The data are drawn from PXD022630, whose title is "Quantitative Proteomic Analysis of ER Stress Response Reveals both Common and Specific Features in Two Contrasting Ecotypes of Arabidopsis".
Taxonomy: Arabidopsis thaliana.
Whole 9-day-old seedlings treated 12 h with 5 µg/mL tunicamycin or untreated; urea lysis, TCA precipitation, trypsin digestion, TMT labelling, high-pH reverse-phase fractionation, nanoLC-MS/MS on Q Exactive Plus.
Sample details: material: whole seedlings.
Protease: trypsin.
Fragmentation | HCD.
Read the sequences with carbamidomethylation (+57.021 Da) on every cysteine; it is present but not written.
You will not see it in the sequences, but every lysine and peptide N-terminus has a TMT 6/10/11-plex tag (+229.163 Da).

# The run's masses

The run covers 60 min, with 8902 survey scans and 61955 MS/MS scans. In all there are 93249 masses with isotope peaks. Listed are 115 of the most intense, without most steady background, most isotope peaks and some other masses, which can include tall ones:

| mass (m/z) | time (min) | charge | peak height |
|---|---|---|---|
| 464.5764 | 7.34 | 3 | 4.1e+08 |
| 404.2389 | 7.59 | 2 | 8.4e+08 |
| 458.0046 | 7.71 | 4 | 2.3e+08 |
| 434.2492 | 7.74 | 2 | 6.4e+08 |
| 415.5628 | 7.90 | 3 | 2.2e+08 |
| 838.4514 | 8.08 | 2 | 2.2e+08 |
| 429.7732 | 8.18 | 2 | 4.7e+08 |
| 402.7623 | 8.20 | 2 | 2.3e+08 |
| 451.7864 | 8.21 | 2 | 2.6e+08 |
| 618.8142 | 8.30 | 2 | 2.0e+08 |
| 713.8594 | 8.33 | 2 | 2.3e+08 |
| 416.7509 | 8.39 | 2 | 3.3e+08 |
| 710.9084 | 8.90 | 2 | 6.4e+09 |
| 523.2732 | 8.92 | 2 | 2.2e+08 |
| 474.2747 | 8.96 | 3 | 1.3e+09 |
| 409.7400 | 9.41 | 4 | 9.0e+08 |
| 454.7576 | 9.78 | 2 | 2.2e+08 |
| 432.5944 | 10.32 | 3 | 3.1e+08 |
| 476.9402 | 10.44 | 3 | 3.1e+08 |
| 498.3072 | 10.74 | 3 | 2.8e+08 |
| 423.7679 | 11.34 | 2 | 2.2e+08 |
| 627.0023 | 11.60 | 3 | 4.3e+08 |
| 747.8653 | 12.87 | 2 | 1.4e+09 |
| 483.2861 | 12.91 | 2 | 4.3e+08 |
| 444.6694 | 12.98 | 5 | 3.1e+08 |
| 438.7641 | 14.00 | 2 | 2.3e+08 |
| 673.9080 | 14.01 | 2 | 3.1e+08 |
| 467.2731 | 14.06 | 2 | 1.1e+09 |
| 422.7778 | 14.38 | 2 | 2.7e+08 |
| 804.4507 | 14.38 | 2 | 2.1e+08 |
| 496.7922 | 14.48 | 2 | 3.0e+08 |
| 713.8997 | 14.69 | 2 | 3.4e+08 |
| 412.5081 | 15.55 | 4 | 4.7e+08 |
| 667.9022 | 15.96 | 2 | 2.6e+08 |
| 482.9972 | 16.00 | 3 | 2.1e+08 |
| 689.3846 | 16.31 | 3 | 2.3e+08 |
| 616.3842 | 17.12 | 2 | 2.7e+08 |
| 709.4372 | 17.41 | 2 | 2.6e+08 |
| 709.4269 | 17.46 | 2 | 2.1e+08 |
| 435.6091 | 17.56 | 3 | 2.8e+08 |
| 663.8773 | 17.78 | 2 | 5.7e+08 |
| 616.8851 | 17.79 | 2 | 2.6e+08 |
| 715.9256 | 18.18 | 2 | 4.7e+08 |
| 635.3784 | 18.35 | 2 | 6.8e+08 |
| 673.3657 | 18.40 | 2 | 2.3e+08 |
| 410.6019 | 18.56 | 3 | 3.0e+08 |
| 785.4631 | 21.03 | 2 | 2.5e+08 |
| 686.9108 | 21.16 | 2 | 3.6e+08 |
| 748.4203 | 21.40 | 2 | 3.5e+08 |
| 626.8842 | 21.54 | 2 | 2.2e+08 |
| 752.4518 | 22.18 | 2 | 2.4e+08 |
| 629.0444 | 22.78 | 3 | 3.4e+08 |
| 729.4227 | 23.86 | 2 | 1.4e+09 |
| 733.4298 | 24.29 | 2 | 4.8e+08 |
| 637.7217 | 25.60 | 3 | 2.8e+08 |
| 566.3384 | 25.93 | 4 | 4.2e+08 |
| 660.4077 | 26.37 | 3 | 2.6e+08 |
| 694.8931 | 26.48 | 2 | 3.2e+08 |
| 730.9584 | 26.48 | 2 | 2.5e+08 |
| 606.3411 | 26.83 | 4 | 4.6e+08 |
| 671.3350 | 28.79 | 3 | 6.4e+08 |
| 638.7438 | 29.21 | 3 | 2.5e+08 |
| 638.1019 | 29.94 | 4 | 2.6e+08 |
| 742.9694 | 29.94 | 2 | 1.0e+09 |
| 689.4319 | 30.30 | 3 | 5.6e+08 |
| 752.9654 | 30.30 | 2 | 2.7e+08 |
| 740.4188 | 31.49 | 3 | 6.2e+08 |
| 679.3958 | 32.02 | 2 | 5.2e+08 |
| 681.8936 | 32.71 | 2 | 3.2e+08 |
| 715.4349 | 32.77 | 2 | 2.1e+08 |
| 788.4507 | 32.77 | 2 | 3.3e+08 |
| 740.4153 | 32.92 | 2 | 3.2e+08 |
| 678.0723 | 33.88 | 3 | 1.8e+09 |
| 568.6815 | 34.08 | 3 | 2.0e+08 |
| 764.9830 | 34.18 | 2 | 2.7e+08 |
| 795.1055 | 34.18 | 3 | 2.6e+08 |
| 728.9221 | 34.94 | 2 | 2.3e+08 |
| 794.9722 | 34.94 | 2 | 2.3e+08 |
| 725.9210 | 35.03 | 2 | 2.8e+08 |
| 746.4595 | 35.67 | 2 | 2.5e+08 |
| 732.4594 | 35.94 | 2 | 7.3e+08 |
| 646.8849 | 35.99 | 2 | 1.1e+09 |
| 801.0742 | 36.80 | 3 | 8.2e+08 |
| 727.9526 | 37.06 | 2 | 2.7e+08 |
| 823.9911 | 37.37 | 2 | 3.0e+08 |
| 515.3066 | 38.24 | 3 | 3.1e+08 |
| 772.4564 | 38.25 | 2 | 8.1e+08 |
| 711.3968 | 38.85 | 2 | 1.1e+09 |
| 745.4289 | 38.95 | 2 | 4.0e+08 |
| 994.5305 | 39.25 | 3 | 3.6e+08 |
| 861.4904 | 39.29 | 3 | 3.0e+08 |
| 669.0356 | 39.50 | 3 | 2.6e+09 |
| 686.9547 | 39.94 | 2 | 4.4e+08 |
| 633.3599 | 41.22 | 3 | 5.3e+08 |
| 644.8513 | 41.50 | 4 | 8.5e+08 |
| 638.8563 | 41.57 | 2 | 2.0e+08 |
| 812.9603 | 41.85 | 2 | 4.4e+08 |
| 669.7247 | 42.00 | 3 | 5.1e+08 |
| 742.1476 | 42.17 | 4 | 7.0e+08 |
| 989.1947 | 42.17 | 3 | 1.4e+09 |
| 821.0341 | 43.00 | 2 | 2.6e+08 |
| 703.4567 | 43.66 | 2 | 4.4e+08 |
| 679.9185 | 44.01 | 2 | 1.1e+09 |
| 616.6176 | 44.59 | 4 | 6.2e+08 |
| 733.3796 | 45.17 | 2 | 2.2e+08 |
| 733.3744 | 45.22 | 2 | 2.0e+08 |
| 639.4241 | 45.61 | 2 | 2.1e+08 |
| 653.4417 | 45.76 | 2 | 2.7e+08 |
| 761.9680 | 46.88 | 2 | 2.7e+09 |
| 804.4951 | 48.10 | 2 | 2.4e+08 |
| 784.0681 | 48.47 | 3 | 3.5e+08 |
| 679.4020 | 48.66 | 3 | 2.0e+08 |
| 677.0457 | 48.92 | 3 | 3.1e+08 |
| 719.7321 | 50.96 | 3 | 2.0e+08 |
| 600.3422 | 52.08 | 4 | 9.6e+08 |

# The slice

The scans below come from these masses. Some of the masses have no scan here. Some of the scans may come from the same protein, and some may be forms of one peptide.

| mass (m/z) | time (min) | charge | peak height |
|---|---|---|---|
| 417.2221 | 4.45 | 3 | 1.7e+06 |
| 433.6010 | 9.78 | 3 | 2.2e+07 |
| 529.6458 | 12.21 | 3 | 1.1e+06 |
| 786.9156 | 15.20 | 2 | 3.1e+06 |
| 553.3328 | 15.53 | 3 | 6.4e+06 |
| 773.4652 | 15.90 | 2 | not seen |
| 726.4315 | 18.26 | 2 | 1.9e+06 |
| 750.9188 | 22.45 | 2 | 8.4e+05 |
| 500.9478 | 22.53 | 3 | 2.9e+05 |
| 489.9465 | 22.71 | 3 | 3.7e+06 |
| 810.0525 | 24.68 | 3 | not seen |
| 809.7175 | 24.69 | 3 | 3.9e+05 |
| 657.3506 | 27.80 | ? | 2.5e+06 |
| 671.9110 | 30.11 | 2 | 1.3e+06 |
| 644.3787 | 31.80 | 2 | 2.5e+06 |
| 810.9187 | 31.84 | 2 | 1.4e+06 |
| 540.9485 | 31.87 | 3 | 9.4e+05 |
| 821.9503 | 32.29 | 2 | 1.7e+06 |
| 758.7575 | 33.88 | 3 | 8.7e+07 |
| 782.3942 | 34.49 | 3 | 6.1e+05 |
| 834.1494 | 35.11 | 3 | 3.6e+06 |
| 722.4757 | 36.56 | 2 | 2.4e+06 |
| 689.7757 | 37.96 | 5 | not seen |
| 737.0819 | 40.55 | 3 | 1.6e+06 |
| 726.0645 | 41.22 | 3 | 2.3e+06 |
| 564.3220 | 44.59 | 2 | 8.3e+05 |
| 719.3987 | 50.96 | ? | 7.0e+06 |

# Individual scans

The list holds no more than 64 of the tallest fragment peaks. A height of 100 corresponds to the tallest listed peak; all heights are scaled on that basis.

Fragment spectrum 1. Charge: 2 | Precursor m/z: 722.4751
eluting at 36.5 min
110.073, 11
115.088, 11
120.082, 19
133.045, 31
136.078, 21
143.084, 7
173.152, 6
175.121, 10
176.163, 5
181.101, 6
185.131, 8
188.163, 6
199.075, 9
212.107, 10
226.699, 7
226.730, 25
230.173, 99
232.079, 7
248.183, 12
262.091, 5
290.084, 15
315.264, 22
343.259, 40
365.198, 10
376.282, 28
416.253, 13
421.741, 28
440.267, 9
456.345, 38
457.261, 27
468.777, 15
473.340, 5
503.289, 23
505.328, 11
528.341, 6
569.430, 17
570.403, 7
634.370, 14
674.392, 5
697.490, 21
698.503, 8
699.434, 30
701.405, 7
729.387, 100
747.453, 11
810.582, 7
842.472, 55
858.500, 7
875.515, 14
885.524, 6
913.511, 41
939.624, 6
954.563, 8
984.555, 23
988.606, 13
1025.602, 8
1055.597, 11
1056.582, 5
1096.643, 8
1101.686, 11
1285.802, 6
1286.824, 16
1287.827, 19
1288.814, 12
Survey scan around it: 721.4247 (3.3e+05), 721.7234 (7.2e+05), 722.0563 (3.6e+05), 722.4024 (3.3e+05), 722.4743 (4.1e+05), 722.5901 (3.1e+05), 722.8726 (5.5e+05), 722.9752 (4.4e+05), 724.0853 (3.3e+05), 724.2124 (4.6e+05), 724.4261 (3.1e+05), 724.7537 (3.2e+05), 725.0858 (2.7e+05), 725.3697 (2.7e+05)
Explained peaks:
376.282  y(1)
505.328  y(2)
634.370  y(3)
747.453  y(4)
875.515  y(5)
988.606  y(6)
1101.686  y(7)
343.259  b(1)
456.345  b(2)
569.430  b(3)
697.490  b(4)
810.582  b(5)
939.624  b(6)
315.264  a(1)
230.173  tag ion
698.503  b(4) isotope
Best match: LLLQIEEK (confidence 0.99)
Protein: a variant or close relative of Pre-mRNA-splicing factor SLU7-B (SMP2, O23174)

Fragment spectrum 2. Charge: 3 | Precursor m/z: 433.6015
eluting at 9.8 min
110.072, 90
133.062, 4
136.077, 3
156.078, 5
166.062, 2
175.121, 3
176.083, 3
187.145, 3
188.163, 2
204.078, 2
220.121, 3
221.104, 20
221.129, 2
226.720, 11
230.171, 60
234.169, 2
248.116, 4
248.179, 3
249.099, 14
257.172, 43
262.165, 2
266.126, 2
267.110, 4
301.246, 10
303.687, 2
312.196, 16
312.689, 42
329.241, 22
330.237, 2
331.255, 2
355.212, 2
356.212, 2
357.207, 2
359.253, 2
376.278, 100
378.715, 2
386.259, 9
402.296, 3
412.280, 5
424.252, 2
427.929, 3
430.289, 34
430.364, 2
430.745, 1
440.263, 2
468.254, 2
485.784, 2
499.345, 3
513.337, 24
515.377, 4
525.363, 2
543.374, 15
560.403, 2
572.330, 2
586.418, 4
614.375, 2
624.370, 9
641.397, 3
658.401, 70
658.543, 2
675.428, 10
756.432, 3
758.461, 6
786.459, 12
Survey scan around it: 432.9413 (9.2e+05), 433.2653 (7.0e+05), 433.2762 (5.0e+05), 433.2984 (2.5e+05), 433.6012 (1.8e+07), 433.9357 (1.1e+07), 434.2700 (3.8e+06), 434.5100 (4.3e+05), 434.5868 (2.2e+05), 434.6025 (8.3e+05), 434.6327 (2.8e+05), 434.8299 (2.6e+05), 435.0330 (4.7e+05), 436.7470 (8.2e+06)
Explained peaks:
376.278  y(1)
513.337  y(2)
257.172  y(2)^2
641.397  y(3)
378.715  y(4)^2
485.784  y(6)^2
329.241  b(1)
430.289  b(2)
543.374  b(3)
658.401  b(4)
786.459  b(5)
359.253  y(1)-NH3
624.370  y(3)-NH3
312.689  y(3)-NH3^2
412.280  b(2)-H2O
525.363  b(3)-H2O
301.246  a(1)
402.296  a(2)
515.377  a(3)
758.461  a(5)
427.929  precursor-NH3^3
266.126  internal-QH
110.072  immonium H
230.171  tag ion
Best match: VTLDQHK (confidence 0.99)
Protein: Alpha/beta-Hydrolases superfamily protein (MAB16.20, F4K2Y3)

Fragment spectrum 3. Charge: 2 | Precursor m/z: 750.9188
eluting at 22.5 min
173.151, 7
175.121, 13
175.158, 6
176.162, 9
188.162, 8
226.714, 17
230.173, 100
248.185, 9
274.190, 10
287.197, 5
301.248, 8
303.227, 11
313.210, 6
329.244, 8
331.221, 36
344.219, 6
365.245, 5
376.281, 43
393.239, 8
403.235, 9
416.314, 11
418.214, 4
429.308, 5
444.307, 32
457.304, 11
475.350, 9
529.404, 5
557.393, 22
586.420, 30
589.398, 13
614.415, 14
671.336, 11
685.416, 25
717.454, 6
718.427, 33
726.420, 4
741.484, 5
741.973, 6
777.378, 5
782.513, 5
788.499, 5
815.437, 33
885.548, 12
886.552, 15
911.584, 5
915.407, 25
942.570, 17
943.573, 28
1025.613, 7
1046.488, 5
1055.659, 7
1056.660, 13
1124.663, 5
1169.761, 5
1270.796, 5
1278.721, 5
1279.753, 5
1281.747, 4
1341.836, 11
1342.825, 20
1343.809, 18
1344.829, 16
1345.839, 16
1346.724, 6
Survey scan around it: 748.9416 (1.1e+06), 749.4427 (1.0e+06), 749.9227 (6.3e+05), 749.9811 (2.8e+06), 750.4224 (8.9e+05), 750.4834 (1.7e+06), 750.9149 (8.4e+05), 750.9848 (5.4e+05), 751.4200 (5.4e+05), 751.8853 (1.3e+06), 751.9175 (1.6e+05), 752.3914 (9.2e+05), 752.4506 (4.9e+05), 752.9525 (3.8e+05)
Explained peaks:
376.281  y(1)
586.420  y(3)
393.239  b(1)
671.336  b(3)
915.407  b(5)
365.245  a(1)
230.173  tag ion
Best match: YYDEDPLK (confidence 0.90)
Protein: PHAF1 protein At3g51130 (At3g51130, Q9SD33)
Probable second peptide in the scan: TILGPAQNVK, charge 2, m/z 749.98; its peaks: b(2) 444.307, y(2) 475.350, b(3) 557.393, y(3) 589.398, b(4) 614.415, y(4) 717.454, b(6) 782.513, y(5) 788.499, y(6) 885.548, y(7) 942.570, y(8) 1055.659

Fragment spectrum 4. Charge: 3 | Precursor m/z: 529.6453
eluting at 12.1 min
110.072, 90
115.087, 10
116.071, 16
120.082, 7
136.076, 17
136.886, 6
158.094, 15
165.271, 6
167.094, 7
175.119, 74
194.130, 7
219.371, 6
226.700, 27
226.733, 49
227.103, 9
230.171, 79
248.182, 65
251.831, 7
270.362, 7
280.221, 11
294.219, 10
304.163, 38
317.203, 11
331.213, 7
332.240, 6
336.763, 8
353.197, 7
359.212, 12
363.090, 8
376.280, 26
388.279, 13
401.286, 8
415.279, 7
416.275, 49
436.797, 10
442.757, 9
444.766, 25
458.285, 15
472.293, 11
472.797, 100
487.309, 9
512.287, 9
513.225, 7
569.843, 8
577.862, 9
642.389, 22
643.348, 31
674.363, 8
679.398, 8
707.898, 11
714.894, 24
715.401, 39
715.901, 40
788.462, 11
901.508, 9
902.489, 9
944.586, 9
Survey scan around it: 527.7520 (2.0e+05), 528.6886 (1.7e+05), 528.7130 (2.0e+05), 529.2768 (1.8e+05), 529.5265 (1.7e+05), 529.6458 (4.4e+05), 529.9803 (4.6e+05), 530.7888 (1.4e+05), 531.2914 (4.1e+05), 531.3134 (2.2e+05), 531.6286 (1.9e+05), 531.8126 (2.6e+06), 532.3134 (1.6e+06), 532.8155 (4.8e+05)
Explained peaks:
175.119  y(1)
304.163  y(2)
643.348  y(5)
294.219  b(1)^2
415.279  b(3)^2
944.586  b(4)
472.797  b(4)^2
577.862  b(6)^2
642.389  b(7)^2
158.094  y(1)-NH3
513.225  y(4)-NH3
230.171  tag ion
Best match: KIEDIPEER (confidence 0.75) or anything else (confidence 0.25)
Protein: non-specific serine/threonine protein kinase (AT9943_LOCUS5353, A0A7G2E5H7), if the peptide is right

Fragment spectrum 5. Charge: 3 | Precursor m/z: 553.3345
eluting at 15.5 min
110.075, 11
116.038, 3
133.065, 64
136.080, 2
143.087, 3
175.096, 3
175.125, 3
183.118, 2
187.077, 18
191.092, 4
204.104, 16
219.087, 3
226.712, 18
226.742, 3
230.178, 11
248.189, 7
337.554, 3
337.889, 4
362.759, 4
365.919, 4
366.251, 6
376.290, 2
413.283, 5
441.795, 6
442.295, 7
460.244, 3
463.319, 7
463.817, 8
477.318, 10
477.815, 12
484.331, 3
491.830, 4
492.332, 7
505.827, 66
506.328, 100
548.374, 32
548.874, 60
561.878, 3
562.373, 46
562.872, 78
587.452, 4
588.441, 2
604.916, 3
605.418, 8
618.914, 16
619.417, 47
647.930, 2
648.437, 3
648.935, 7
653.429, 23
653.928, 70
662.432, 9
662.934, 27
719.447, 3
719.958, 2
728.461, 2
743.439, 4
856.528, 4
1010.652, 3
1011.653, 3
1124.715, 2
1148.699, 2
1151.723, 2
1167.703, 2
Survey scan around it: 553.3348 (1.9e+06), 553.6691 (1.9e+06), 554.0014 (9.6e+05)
Explained peaks:
133.065  y(1)
204.104  y(2)
587.452  b(1)
362.759  b(2)^2
413.283  b(3)^2
441.795  b(4)^2
477.318  b(5)^2
1010.652  b(6)
505.827  b(6)^2
562.373  b(7)^2
618.914  b(8)^2
662.432  b(9)^2
116.038  y(1)-NH3
187.077  y(2)-NH3
653.429  b(9)-H2O^2
719.447  b(10)-NH3^2
110.075  immonium H
230.178  tag ion
719.958  b(10)-NH3^2 isotope
1011.653  b(6) isotope
Best match: KHTGAGILSMAN (confidence 0.90)
Protein: Peptidyl-prolyl cis-trans isomerase CYP18-4 (CYP18-4, Q42406) (or a close relative)

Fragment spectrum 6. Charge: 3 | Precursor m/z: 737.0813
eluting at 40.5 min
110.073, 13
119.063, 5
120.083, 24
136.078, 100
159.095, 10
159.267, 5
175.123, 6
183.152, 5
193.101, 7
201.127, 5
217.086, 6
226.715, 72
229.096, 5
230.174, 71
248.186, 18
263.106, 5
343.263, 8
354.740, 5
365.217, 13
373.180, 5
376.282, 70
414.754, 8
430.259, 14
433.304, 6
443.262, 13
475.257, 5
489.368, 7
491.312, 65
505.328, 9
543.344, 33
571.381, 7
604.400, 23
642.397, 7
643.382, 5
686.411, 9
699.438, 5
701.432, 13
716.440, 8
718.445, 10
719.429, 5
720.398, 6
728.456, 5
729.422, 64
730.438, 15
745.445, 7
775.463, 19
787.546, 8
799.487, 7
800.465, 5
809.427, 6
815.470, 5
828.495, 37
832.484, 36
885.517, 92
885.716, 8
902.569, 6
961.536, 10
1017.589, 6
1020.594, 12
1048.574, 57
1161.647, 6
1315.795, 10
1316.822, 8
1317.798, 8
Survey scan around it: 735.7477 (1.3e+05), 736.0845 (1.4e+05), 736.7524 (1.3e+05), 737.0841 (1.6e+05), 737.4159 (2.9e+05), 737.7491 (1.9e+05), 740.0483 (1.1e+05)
Explained peaks:
376.282  y(1)
491.312  y(2)
604.400  y(3)
718.445  y(4)
775.463  y(5)
832.484  y(6)
961.536  y(7)
430.259  b(2)
543.344  b(3)
729.422  b(4)
828.495  b(5)
885.517  b(6)
1048.574  b(7)
1161.647  b(8)
701.432  y(4)-NH3
815.470  y(6)-NH3
1020.594  a(7)
201.127  internal-IS
217.086  internal-SE
229.096  internal-GGN
136.078  immonium Y
159.095  immonium W
230.174  tag ion
730.438  b(4) isotope
Best match: AELWVGYISEGGNIDK (confidence 0.99)
Protein: Alpha/beta-Hydrolases superfamily protein (MAB16.20, F4K2Y3)

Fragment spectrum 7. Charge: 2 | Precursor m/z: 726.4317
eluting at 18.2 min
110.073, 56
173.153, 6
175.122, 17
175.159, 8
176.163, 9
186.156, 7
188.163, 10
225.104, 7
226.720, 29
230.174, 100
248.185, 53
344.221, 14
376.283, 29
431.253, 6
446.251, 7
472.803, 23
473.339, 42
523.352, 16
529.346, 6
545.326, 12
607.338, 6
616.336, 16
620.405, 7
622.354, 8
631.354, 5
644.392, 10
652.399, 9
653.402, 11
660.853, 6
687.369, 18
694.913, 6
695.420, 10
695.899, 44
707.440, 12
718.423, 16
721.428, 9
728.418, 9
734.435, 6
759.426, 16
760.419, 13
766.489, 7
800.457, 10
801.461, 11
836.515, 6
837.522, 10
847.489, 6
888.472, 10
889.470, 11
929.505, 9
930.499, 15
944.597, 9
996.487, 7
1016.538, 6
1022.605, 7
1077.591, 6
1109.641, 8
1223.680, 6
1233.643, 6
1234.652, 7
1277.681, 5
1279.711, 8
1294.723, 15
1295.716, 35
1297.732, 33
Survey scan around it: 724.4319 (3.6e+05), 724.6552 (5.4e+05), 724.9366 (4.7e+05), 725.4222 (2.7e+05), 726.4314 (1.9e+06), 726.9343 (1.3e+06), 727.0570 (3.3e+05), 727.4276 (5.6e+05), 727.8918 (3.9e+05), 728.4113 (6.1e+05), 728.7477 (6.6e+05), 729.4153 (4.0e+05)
Explained peaks:
376.283  y(1)
523.352  y(2)
652.399  y(3)
836.515  y(5)
344.221  b(1)
431.253  b(2)
616.336  b(4)
687.369  b(5)
800.457  b(6)
929.505  b(7)
230.174  tag ion
Best match: NSGQALEFK (confidence 0.85) or NSGQAIEFK (confidence 0.05)
Leucine and isoleucine cannot be told apart here.
Protein: Pre-mRNA-splicing factor SLU7-B (SMP2, O23174) (or a close relative)
Probable second peptide in the scan: DTVVDEAGETSHSFPK, charge 3, m/z 726.39; its peaks: b(2) 446.251, y(2) 473.339, b(3) 545.326, y(3) 620.405, b(4) 644.392, y(4) 707.440, b(5) 759.426, b(6) 888.472, b(8) 1016.538

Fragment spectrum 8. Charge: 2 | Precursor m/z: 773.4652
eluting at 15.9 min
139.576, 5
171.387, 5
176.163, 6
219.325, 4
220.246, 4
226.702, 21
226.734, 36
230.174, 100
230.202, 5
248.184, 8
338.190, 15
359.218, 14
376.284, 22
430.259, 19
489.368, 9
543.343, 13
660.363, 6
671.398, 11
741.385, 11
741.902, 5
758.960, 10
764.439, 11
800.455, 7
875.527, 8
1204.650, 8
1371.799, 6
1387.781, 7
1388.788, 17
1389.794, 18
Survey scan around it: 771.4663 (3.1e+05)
Explained peaks:
376.284  y(1)
489.368  y(2)
875.527  y(5)
359.218  b(1)
430.259  b(2)
543.343  b(3)
671.398  b(4)
800.455  b(5)
764.439  precursor-H2O^2
230.174  tag ion
Best match: EALQEQELK (confidence 0.98)
Protein: At3g26990 (At3g26990, Q66GK1)

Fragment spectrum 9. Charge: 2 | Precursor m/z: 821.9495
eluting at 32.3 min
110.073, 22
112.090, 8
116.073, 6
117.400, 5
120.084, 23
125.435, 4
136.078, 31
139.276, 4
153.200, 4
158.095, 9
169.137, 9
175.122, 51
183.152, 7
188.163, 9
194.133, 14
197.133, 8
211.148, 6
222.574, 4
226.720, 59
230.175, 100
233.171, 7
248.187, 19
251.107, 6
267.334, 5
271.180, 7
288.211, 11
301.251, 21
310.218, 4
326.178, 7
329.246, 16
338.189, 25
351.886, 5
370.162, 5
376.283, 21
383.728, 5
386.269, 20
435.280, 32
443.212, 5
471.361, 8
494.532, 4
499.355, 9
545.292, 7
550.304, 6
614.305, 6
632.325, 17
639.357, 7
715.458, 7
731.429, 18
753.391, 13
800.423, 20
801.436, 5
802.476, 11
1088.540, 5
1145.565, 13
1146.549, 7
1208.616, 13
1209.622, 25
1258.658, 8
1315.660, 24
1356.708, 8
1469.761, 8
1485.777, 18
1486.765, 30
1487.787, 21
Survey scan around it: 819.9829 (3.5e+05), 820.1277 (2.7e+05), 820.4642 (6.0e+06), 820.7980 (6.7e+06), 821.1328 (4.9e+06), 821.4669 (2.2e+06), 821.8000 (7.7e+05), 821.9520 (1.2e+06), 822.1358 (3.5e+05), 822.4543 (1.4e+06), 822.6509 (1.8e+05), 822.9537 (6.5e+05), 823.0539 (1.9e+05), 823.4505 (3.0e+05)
Explained peaks:
175.122  y(1)
288.211  y(2)
435.280  y(3)
550.304  y(4)
329.246  b(1)
386.269  b(2)
499.355  b(3)
1208.616  b(10)
158.095  y(1)-NH3
271.180  y(2)-NH3
301.251  a(1)
471.361  a(3)
112.090  immonium R-NH3
120.084  immonium F
136.078  immonium Y
230.175  tag ion
Best match: VGLGGTSYEDFIR (confidence 0.80) or GETTLASFGDFLR (confidence 0.20)
Another sequence also explains some of the peaks.
Protein: hypothetical protein (AT9943_LOCUS18455, A0A7G2FCP9), if the peptide is right

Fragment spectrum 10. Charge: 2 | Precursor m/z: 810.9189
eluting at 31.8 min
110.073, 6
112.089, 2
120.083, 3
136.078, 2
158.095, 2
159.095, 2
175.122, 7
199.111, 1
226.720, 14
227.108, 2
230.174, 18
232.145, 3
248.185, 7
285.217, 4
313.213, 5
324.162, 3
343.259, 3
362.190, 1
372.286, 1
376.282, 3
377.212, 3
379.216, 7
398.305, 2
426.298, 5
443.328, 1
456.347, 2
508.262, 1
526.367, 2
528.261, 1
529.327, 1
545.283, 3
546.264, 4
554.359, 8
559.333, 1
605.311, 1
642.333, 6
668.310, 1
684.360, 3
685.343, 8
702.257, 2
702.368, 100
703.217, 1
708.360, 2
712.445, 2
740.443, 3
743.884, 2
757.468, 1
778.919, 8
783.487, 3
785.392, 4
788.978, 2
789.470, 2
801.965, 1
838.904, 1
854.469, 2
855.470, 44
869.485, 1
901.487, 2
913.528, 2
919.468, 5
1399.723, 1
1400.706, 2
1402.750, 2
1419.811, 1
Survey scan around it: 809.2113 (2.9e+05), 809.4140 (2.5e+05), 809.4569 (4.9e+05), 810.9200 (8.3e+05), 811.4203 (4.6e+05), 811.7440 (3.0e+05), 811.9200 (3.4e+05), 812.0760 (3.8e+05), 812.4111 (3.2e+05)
Explained peaks:
175.122  y(1)
232.145  y(2)
379.216  y(3)
508.262  y(4)
605.311  y(5)
702.368  y(6)
377.212  b(1)
919.468  b(5)
158.095  y(1)-NH3
362.190  y(3)-NH3
684.360  y(6)-H2O
685.343  y(6)-NH3
426.298  b(2)-CH4SO
554.359  b(3)-CH4SO
740.443  b(4)-CH4SO
855.470  b(5)-CH4SO
778.919  precursor-CH4SO^2
199.111  internal-PE-CO
227.108  internal-PE
324.162  internal-PPE
528.261  internal-PPEFG
112.089  immonium R-NH3
120.083  immonium F
159.095  immonium W
230.174  tag ion
Best match: M(ox)LQWDPPEFGR (confidence 0.99)
Protein: Fructokinase-like 1, chloroplastic (FLN1, Q9M394)

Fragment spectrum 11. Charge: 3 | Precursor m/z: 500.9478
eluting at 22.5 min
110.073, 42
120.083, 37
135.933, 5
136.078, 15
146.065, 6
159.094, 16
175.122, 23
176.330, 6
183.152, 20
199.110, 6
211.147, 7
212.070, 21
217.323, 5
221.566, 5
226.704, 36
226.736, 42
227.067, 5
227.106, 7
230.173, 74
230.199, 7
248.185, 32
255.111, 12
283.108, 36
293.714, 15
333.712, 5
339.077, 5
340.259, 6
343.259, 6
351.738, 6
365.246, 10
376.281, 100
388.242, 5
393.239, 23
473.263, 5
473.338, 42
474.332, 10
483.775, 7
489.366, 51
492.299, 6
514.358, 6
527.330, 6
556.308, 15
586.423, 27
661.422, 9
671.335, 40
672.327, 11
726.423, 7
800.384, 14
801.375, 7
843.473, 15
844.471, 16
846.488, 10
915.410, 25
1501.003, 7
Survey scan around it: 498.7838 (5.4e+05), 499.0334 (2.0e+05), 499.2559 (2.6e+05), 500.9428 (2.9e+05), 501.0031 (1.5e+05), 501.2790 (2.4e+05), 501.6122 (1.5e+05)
The same neutral mass as scan 3, at another charge and at about the same time. Shared peaks include that scan's b(1), b(3), b(5), y(1) and y(3).
Explained peaks:
376.281  y(1)
489.366  y(2)
586.423  y(3)
293.714  y(3)^2
473.263  y(6)^2
393.239  b(1)
556.308  b(2)
671.335  b(3)
800.384  b(4)
915.410  b(5)
365.246  a(1)
136.078  immonium Y
230.173  tag ion
672.327  b(3) isotope
801.375  b(4) isotope
Best match: YYDEDPLK (confidence 0.99)
Protein: PHAF1 protein At3g51130 (At3g51130, Q9SD33)

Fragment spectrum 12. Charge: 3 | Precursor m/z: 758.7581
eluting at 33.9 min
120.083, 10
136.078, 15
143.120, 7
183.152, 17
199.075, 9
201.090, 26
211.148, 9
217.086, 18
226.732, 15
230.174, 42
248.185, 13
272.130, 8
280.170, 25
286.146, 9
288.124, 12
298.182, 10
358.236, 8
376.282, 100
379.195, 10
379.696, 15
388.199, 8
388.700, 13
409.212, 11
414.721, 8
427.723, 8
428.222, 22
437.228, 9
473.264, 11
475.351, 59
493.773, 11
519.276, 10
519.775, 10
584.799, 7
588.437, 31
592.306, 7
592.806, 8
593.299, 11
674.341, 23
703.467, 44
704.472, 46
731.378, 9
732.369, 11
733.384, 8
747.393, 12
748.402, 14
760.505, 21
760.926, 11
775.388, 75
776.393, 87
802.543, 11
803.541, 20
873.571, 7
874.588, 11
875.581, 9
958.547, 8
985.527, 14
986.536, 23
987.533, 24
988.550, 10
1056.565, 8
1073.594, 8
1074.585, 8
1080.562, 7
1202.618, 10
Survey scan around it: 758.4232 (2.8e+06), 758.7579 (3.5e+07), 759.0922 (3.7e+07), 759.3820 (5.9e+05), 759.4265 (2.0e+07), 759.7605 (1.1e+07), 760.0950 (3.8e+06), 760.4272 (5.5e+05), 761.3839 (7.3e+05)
Explained peaks:
376.282  y(1)
475.351  y(2)
588.437  y(3)
703.467  y(4)
802.543  y(5)
873.571  y(6)
358.236  b(1)
473.264  b(2)
674.341  b(4)
775.388  b(5)
985.527  b(7)
747.393  a(5)
272.130  internal-AEA
280.170  internal-PLS-H2O
286.146  internal-AVD
288.124  internal-SEA
298.182  internal-PLS
230.174  tag ion
Best match: QDSNTPLSEAEAVDLVK (confidence 0.99)
Protein: Proteasome subunit beta type-1 (PBF1, P42742)

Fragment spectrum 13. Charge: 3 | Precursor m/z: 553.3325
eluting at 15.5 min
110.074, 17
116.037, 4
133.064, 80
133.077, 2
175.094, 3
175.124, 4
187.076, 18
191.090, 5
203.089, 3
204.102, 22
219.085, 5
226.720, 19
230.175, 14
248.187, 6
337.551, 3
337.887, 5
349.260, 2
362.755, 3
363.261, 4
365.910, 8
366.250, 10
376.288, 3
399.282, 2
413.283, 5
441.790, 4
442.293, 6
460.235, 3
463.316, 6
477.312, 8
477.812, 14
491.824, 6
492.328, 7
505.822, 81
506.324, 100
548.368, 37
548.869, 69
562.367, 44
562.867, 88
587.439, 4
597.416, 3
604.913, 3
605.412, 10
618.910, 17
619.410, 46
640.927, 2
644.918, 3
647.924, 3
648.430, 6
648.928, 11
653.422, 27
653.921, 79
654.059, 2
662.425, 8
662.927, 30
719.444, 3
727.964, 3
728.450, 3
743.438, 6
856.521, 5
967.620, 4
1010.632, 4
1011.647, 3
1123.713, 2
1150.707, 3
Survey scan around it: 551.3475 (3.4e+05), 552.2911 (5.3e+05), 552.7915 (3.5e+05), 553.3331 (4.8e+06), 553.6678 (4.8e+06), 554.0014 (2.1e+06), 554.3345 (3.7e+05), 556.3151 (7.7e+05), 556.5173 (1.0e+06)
The same precursor as scan 5 and at about the same time. Recurring here: scan 5's b(5)^2, b(6), b(6)^2, b(7)^2, b(8)^2, b(9)^2, y(1) and y(2).
Explained peaks:
133.064  y(1)
204.102  y(2)
587.439  b(1)
362.755  b(2)^2
413.283  b(3)^2
441.790  b(4)^2
477.312  b(5)^2
1010.632  b(6)
505.822  b(6)^2
1123.713  b(7)
562.367  b(7)^2
618.910  b(8)^2
662.425  b(9)^2
116.037  y(1)-NH3
187.076  y(2)-NH3
653.422  b(9)-H2O^2
653.921  b(9)-NH3^2
175.094  internal-MA-CO
191.090  internal-SM-CO
203.089  internal-MA
219.085  internal-SM
110.074  immonium H
230.175  tag ion
506.324  b(6)^2 isotope
1011.647  b(6) isotope
Best match: KHTGAGILSMAN (confidence 0.99)
Protein: Peptidyl-prolyl cis-trans isomerase CYP18-4 (CYP18-4, Q42406) (or a close relative)

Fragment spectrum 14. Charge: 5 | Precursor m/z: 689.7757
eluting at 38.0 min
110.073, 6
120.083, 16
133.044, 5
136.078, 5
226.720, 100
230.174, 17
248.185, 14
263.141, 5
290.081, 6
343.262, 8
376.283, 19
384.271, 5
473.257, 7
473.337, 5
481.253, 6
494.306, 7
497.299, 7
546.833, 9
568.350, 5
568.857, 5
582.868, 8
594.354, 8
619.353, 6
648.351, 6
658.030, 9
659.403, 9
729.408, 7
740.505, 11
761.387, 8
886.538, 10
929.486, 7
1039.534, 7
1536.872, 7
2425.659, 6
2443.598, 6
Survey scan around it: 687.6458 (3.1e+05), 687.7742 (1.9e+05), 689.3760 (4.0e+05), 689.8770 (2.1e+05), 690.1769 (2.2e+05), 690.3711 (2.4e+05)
Explained peaks: none
Best match: unassigned

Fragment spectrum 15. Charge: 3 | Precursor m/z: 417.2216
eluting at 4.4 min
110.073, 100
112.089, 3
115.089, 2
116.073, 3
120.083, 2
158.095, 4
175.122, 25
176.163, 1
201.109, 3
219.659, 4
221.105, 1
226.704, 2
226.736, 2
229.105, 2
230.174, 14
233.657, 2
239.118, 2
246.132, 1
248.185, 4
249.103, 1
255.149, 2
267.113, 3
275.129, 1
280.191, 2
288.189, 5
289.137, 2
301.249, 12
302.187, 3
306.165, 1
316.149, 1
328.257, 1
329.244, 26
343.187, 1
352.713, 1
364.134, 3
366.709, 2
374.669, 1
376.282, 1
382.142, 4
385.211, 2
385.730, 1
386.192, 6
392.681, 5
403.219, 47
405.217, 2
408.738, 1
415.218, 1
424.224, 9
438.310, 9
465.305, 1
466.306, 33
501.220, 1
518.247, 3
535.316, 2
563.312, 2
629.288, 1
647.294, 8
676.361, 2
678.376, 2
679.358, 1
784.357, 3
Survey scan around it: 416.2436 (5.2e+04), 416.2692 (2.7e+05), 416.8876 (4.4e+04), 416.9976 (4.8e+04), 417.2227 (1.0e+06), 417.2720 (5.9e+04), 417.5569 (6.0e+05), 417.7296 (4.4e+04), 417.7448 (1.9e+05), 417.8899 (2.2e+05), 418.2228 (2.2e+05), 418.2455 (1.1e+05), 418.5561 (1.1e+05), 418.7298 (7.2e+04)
Explained peaks:
175.122  y(1)
306.165  y(2)
403.219  y(3)
518.247  y(4)
647.294  y(5)
784.357  y(6)
392.681  y(6)^2
329.244  b(1)
466.306  b(2)
233.657  b(2)^2
302.187  b(3)^2
366.709  b(4)^2
424.224  b(5)^2
158.095  y(1)-NH3
289.137  y(2)-NH3
385.211  y(3)-H2O
386.192  y(3)-NH3
501.220  y(4)-NH3
629.288  y(5)-H2O
415.218  b(5)-H2O^2
301.249  a(1)
438.310  a(2)
201.109  internal-PM-CO
229.105  internal-PM
239.118  internal-HE-CO
249.103  internal-HE-H2O
267.113  internal-HE
275.129  internal-HH
364.134  internal-HED-H2O
382.142  internal-HED
110.073  immonium H
112.089  immonium R-NH3
230.174  tag ion
Best match: VHHEDPMR (confidence 0.99)
Protein: Pre-mRNA-splicing factor SLU7-B (SMP2, O23174)

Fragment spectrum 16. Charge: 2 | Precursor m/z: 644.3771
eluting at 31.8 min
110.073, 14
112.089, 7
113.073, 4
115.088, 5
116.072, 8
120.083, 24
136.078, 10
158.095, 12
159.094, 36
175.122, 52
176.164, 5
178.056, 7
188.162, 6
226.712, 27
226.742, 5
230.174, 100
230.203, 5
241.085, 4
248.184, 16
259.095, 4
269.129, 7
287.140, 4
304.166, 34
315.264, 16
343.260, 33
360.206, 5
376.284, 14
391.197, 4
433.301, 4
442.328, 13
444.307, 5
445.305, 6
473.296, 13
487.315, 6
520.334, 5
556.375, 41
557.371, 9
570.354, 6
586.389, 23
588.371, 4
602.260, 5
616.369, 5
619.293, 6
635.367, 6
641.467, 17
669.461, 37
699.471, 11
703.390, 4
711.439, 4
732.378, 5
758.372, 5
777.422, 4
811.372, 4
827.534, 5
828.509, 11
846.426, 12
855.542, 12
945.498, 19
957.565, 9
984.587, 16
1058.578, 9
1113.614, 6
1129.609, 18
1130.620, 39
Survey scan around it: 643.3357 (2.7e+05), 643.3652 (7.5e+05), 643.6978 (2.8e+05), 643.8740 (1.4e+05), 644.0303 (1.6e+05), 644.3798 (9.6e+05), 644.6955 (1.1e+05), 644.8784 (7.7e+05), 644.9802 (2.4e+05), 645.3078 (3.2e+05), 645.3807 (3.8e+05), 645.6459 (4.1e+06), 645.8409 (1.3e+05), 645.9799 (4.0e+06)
Explained peaks:
175.122  y(1)
304.166  y(2)
619.293  y(4)
732.378  y(5)
846.426  y(6)
945.498  y(7)
343.260  b(1)
442.328  b(2)
556.375  b(3)
669.461  b(4)
855.542  b(5)
984.587  b(6)
158.095  y(1)-NH3
287.140  y(2)-NH3
602.260  y(4)-NH3
315.264  a(1)
641.467  a(4)
635.367  precursor-H2O^2
241.085  internal-EE-H2O
259.095  internal-EE
112.089  immonium R-NH3
159.094  immonium W
230.174  tag ion
557.371  b(3) isotope
Best match: LVNIWEER (confidence 0.99)
Protein: At3g26990 (At3g26990, Q66GK1)

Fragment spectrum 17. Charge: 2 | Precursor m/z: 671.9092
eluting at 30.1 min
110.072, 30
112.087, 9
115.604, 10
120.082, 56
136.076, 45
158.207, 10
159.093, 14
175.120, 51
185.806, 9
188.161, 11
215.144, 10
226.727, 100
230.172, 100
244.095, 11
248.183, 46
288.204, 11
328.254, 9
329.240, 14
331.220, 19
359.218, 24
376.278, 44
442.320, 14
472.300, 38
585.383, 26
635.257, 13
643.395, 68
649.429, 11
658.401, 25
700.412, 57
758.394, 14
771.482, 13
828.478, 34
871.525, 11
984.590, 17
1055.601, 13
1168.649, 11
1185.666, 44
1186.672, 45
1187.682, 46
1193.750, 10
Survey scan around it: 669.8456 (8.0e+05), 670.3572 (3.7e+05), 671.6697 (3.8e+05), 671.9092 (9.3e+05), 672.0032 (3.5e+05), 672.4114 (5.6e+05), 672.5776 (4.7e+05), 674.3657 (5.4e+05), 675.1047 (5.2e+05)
Explained peaks:
175.120  y(1)
288.204  y(2)
643.395  y(5)
984.590  y(8)
359.218  b(1)
472.300  b(2)
585.383  b(3)
700.412  b(4)
828.478  b(5)
1055.601  b(7)
331.220  a(1)
112.087  immonium R-NH3
230.172  tag ion
Best match: ELIN(deam)QLNIR (confidence 0.99)
Protein: Small ribosomal subunit protein uS15c (rps15, P56805)

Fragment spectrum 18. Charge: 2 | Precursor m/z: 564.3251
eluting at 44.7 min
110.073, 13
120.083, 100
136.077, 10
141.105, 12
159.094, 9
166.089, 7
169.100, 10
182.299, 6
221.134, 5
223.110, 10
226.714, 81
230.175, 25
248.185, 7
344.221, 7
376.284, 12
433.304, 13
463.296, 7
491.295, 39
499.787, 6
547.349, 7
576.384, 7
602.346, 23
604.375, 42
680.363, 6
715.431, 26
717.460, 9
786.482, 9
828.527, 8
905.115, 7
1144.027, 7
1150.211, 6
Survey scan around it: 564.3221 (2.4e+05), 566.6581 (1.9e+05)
Explained peaks:
223.110  y(2)
344.221  b(1)
491.295  b(2)
604.375  b(3)
717.460  b(4)
786.482  b(5)-H2O
463.296  a(2)
576.384  a(3)
120.083  immonium F
230.175  tag ion
Best match: NFLISTFG (confidence 0.90)
Protein: Replication factor C subunit 3 (RFC3, Q8VXX4)

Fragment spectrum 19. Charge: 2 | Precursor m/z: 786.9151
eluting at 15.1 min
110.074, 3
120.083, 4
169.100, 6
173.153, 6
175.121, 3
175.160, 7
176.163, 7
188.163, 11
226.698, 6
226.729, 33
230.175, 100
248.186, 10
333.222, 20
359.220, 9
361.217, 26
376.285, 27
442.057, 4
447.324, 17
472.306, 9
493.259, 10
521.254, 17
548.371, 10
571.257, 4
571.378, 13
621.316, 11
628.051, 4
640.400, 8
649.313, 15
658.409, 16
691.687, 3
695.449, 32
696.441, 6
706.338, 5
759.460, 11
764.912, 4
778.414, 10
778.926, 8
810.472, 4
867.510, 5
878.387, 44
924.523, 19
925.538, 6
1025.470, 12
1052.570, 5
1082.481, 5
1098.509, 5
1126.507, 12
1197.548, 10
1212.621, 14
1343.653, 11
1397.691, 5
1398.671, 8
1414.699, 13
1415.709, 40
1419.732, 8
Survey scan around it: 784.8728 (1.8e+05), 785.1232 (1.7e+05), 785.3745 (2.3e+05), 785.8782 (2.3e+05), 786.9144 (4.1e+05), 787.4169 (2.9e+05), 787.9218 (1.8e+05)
Explained peaks:
376.285  y(1)
447.324  y(2)
548.371  y(3)
695.449  y(4)
810.472  y(5)
867.510  y(6)
924.523  y(7)
1052.570  y(8)
1212.621  y(9)
361.217  b(1)
521.254  b(2)
649.313  b(3)
706.338  b(4)
878.387  b(6)
1025.470  b(7)
1126.507  b(8)
1197.548  b(9)
333.222  a(1)
493.259  a(2)
621.316  a(3)
1098.509  a(8)
778.414  precursor-NH3^2
120.083  immonium F
230.175  tag ion
696.441  y(4) isotope
778.926  precursor-NH3^2 isotope
925.538  y(7) isotope
Best match: MCQGGDFTAK (confidence 0.99)
Protein: Peptidyl-prolyl cis-trans isomerase CYP18-4 (CYP18-4, Q42406)

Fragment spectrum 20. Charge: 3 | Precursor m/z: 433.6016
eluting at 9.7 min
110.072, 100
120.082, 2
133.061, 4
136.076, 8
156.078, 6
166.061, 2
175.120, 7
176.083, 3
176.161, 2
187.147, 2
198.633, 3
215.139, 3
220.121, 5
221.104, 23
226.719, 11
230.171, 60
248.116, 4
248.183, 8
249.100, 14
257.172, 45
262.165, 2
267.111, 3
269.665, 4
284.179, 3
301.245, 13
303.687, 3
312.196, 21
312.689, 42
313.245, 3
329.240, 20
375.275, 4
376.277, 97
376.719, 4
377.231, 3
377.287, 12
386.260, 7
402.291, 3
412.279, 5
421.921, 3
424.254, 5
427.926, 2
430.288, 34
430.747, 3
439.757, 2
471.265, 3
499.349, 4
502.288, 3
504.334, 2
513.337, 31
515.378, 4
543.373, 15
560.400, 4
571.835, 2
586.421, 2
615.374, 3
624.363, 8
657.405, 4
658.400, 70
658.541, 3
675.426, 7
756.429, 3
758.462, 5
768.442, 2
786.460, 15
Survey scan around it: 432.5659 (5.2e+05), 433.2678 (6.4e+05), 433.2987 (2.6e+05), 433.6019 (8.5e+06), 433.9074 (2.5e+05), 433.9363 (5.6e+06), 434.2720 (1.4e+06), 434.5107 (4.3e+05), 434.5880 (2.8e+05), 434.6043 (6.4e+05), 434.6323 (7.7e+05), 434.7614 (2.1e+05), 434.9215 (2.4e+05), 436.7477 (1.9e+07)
Same precursor as scan 2 and at about the same time. Recurring here: that scan's b(1), b(2), b(3), b(4), b(5), y(1), y(2) and y(2)^2.
Explained peaks:
376.277  y(1)
513.337  y(2)
257.172  y(2)^2
756.429  y(4)
329.240  b(1)
430.288  b(2)
543.373  b(3)
658.400  b(4)
786.460  b(5)
312.689  y(3)-NH3^2
412.279  b(2)-H2O
768.442  b(5)-H2O
301.245  a(1)
402.291  a(2)
515.378  a(3)
758.462  a(5)
427.926  precursor-NH3^3
187.147  internal-TL-CO
215.139  internal-TL
110.072  immonium H
230.171  tag ion
377.287  y(1) isotope
Best match: VTLDQHK (confidence 0.99)
Protein: Alpha/beta-Hydrolases superfamily protein (MAB16.20, F4K2Y3)

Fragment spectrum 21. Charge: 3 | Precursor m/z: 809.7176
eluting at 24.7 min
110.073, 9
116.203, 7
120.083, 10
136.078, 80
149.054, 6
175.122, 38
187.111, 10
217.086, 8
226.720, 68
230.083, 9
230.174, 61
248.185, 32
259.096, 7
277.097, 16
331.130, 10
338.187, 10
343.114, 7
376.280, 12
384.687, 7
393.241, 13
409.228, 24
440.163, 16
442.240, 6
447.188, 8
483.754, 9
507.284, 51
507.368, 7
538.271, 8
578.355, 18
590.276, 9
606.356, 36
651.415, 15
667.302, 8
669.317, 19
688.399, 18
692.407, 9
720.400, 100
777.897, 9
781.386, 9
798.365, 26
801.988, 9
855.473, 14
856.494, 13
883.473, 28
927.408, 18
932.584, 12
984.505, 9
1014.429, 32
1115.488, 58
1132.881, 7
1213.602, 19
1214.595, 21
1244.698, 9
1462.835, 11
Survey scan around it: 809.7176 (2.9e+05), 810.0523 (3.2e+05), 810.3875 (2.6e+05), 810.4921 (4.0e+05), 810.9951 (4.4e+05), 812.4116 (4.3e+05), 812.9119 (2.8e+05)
Explained peaks:
175.122  y(1)
338.187  y(2)
409.228  y(3)
538.271  y(4)
669.317  y(5)
798.365  y(6)
927.408  y(7)
1014.429  y(8)
1115.488  y(9)
393.241  b(1)
507.284  b(2)
606.356  b(3)
720.400  b(4)
883.473  b(5)
984.505  b(6)
1213.602  b(8)
578.355  a(3)
692.407  a(4)
855.473  a(5)
217.086  internal-SE
230.083  internal-ND
259.096  internal-EE
331.130  internal-TND
136.078  immonium Y
230.174  tag ion
1214.595  b(8) isotope
Best match: YNVNYTNDVTSEEMEAYR (confidence 0.99)
Protein: Pre-mRNA-splicing factor SLU7-B (SMP2, O23174)
Probable second peptide in the scan: GVTSNPAIFQK, charge 2, m/z 810.49; its peaks: y(1) 376.280, y(3) 651.415, b(5) 688.399, b(7) 856.494, y(6) 932.584, b(10) 1244.698

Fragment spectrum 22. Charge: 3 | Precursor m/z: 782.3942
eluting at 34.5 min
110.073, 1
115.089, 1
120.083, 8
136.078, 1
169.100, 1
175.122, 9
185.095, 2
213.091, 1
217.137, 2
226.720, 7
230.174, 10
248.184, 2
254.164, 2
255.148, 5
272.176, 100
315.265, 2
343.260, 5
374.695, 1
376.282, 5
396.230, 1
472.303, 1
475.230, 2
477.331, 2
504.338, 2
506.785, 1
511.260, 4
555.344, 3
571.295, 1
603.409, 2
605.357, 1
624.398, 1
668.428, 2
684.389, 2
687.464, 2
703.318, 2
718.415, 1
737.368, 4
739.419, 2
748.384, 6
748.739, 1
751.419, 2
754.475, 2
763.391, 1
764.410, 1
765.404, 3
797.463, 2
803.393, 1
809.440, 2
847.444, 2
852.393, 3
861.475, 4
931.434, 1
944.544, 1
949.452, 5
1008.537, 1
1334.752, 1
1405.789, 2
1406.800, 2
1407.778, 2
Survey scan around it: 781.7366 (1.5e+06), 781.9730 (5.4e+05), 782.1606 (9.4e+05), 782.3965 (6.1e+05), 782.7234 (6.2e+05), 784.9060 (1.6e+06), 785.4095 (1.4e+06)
Explained peaks:
175.122  y(1)
737.368  y(6)
852.393  y(7)
949.452  y(8)
475.230  y(8)^2
343.260  b(1)
472.303  b(2)
748.384  b(4)
861.475  b(5)
1008.537  b(6)
931.434  y(8)-H2O
555.344  b(3)-CH4SO
684.389  b(4)-CH4SO
797.463  b(5)-CH4SO
944.544  b(6)-CH4SO
315.265  a(1)
120.083  immonium F
230.174  tag ion
Best match: IEM(ox)ELFADTTPN(deam)TAENFR (confidence 0.90)
Protein: Peptidyl-prolyl cis-trans isomerase CYP18-4 (CYP18-4, Q42406)

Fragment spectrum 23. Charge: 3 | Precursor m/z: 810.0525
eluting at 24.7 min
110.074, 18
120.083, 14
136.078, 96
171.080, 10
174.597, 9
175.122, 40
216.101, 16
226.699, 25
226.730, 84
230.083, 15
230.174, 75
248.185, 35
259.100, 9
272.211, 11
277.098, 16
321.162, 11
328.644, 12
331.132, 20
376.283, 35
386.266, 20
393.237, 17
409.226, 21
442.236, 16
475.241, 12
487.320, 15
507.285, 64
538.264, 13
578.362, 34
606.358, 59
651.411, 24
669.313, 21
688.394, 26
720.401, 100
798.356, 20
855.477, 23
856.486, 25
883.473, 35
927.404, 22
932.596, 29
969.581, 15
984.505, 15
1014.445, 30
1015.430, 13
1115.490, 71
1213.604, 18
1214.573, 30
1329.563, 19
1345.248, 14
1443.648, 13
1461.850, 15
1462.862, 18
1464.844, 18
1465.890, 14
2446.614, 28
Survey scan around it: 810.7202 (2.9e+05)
Explained peaks:
175.122  y(1)
409.226  y(3)
538.264  y(4)
669.313  y(5)
798.356  y(6)
927.404  y(7)
1014.445  y(8)
1115.490  y(9)
1214.573  y(10)
1329.563  y(11)
1443.648  y(12)
393.237  b(1)
507.285  b(2)
606.358  b(3)
720.401  b(4)
883.473  b(5)
984.505  b(6)
1213.604  b(8)
321.162  y(2)-NH3
578.362  a(3)
855.477  a(5)
216.101  internal-TN
230.083  internal-ND
259.100  internal-EE
331.132  internal-TND
136.078  immonium Y
230.174  tag ion
856.486  a(5) isotope
Best match: YNVNYTNDVTSEEMEAYR at M+1 (confidence 0.99)
Protein: Pre-mRNA-splicing factor SLU7-B (SMP2, O23174)

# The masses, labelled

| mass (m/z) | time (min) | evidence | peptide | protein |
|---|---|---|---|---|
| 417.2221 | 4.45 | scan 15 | VHHEDPMR | SMP2 |
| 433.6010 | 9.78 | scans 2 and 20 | VTLDQHK | MAB16.20 |
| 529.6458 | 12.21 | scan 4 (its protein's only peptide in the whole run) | KIEDIPEER (uncertain) | non-specific serine/threonine protein kinase (A0A7G2E5H7), if the peptide is right (rests on one peptide) |
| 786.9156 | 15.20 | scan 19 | MCQGGDFTAK | CYP18-4 |
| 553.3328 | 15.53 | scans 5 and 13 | KHTGAGILSMAN | CYP18-4 (or a close relative) |
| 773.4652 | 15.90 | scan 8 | EALQEQELK | At3g26990 (Q66GK1) |
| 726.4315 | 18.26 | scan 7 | NSGQALEFK | SMP2 (or a close relative) |
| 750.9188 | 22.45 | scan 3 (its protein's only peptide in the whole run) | YYDEDPLK | At3g51130 (rests on one peptide) |
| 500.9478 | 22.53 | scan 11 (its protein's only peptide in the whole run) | YYDEDPLK | At3g51130 (rests on one peptide) |
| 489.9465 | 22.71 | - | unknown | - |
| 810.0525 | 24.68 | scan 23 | YNVNYTNDVTSEEMEAYR at M+1 | SMP2 |
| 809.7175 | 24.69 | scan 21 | YNVNYTNDVTSEEMEAYR | SMP2 |
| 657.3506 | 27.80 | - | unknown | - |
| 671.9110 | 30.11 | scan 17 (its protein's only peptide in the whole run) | ELIN(deam)QLNIR | rps15 (rests on one peptide) |
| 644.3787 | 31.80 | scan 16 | LVNIWEER | At3g26990 (Q66GK1) |
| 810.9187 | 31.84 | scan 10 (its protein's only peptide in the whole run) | M(ox)LQWDPPEFGR | FLN1 (rests on one peptide) |
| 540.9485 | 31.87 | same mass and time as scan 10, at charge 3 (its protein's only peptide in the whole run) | M(ox)LQWDPPEFGR | FLN1 (rests on one peptide) |
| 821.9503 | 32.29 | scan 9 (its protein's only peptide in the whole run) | VGLGGTSYEDFIR (uncertain) | hypothetical protein (A0A7G2FCP9), if the peptide is right (rests on one peptide) |
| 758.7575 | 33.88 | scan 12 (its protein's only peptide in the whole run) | QDSNTPLSEAEAVDLVK | PBF1 (rests on one peptide) |
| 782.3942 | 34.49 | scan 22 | IEM(ox)ELFADTTPN(deam)TAENFR | CYP18-4 |
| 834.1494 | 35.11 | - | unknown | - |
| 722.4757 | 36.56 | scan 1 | LLLQIEEK | a variant or close relative of SMP2 |
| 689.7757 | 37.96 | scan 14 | unknown | - |
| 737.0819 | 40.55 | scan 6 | AELWVGYISEGGNIDK | MAB16.20 |
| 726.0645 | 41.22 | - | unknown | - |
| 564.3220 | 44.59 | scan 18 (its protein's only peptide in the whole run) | NFLISTFG | RFC3 (rests on one peptide) |
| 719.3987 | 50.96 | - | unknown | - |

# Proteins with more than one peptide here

- Scans 1, 7, 15, 21 and 23: 4 peptides of Pre-mRNA-splicing factor SLU7-B (SMP2, O23174) or of its close relatives.
- Scans 2, 6 and 20: 2 peptides of Alpha/beta-Hydrolases superfamily protein (MAB16.20, F4K2Y3). These scans cover residues 270-285 and 426-432 of its 730 residues.
- Scans 5, 13, 19 and 22: 3 peptides of Peptidyl-prolyl cis-trans isomerase CYP18-4 (CYP18-4, Q42406). These scans cover residues 20-37, 68-77 and 98-109 of its 172 residues. 1 of the peptides could also come from a close relative.
- Scans 8 and 16: 2 peptides of At3g26990 (At3g26990, Q66GK1). These scans cover residues 108-115 and 246-254 of its 513 residues.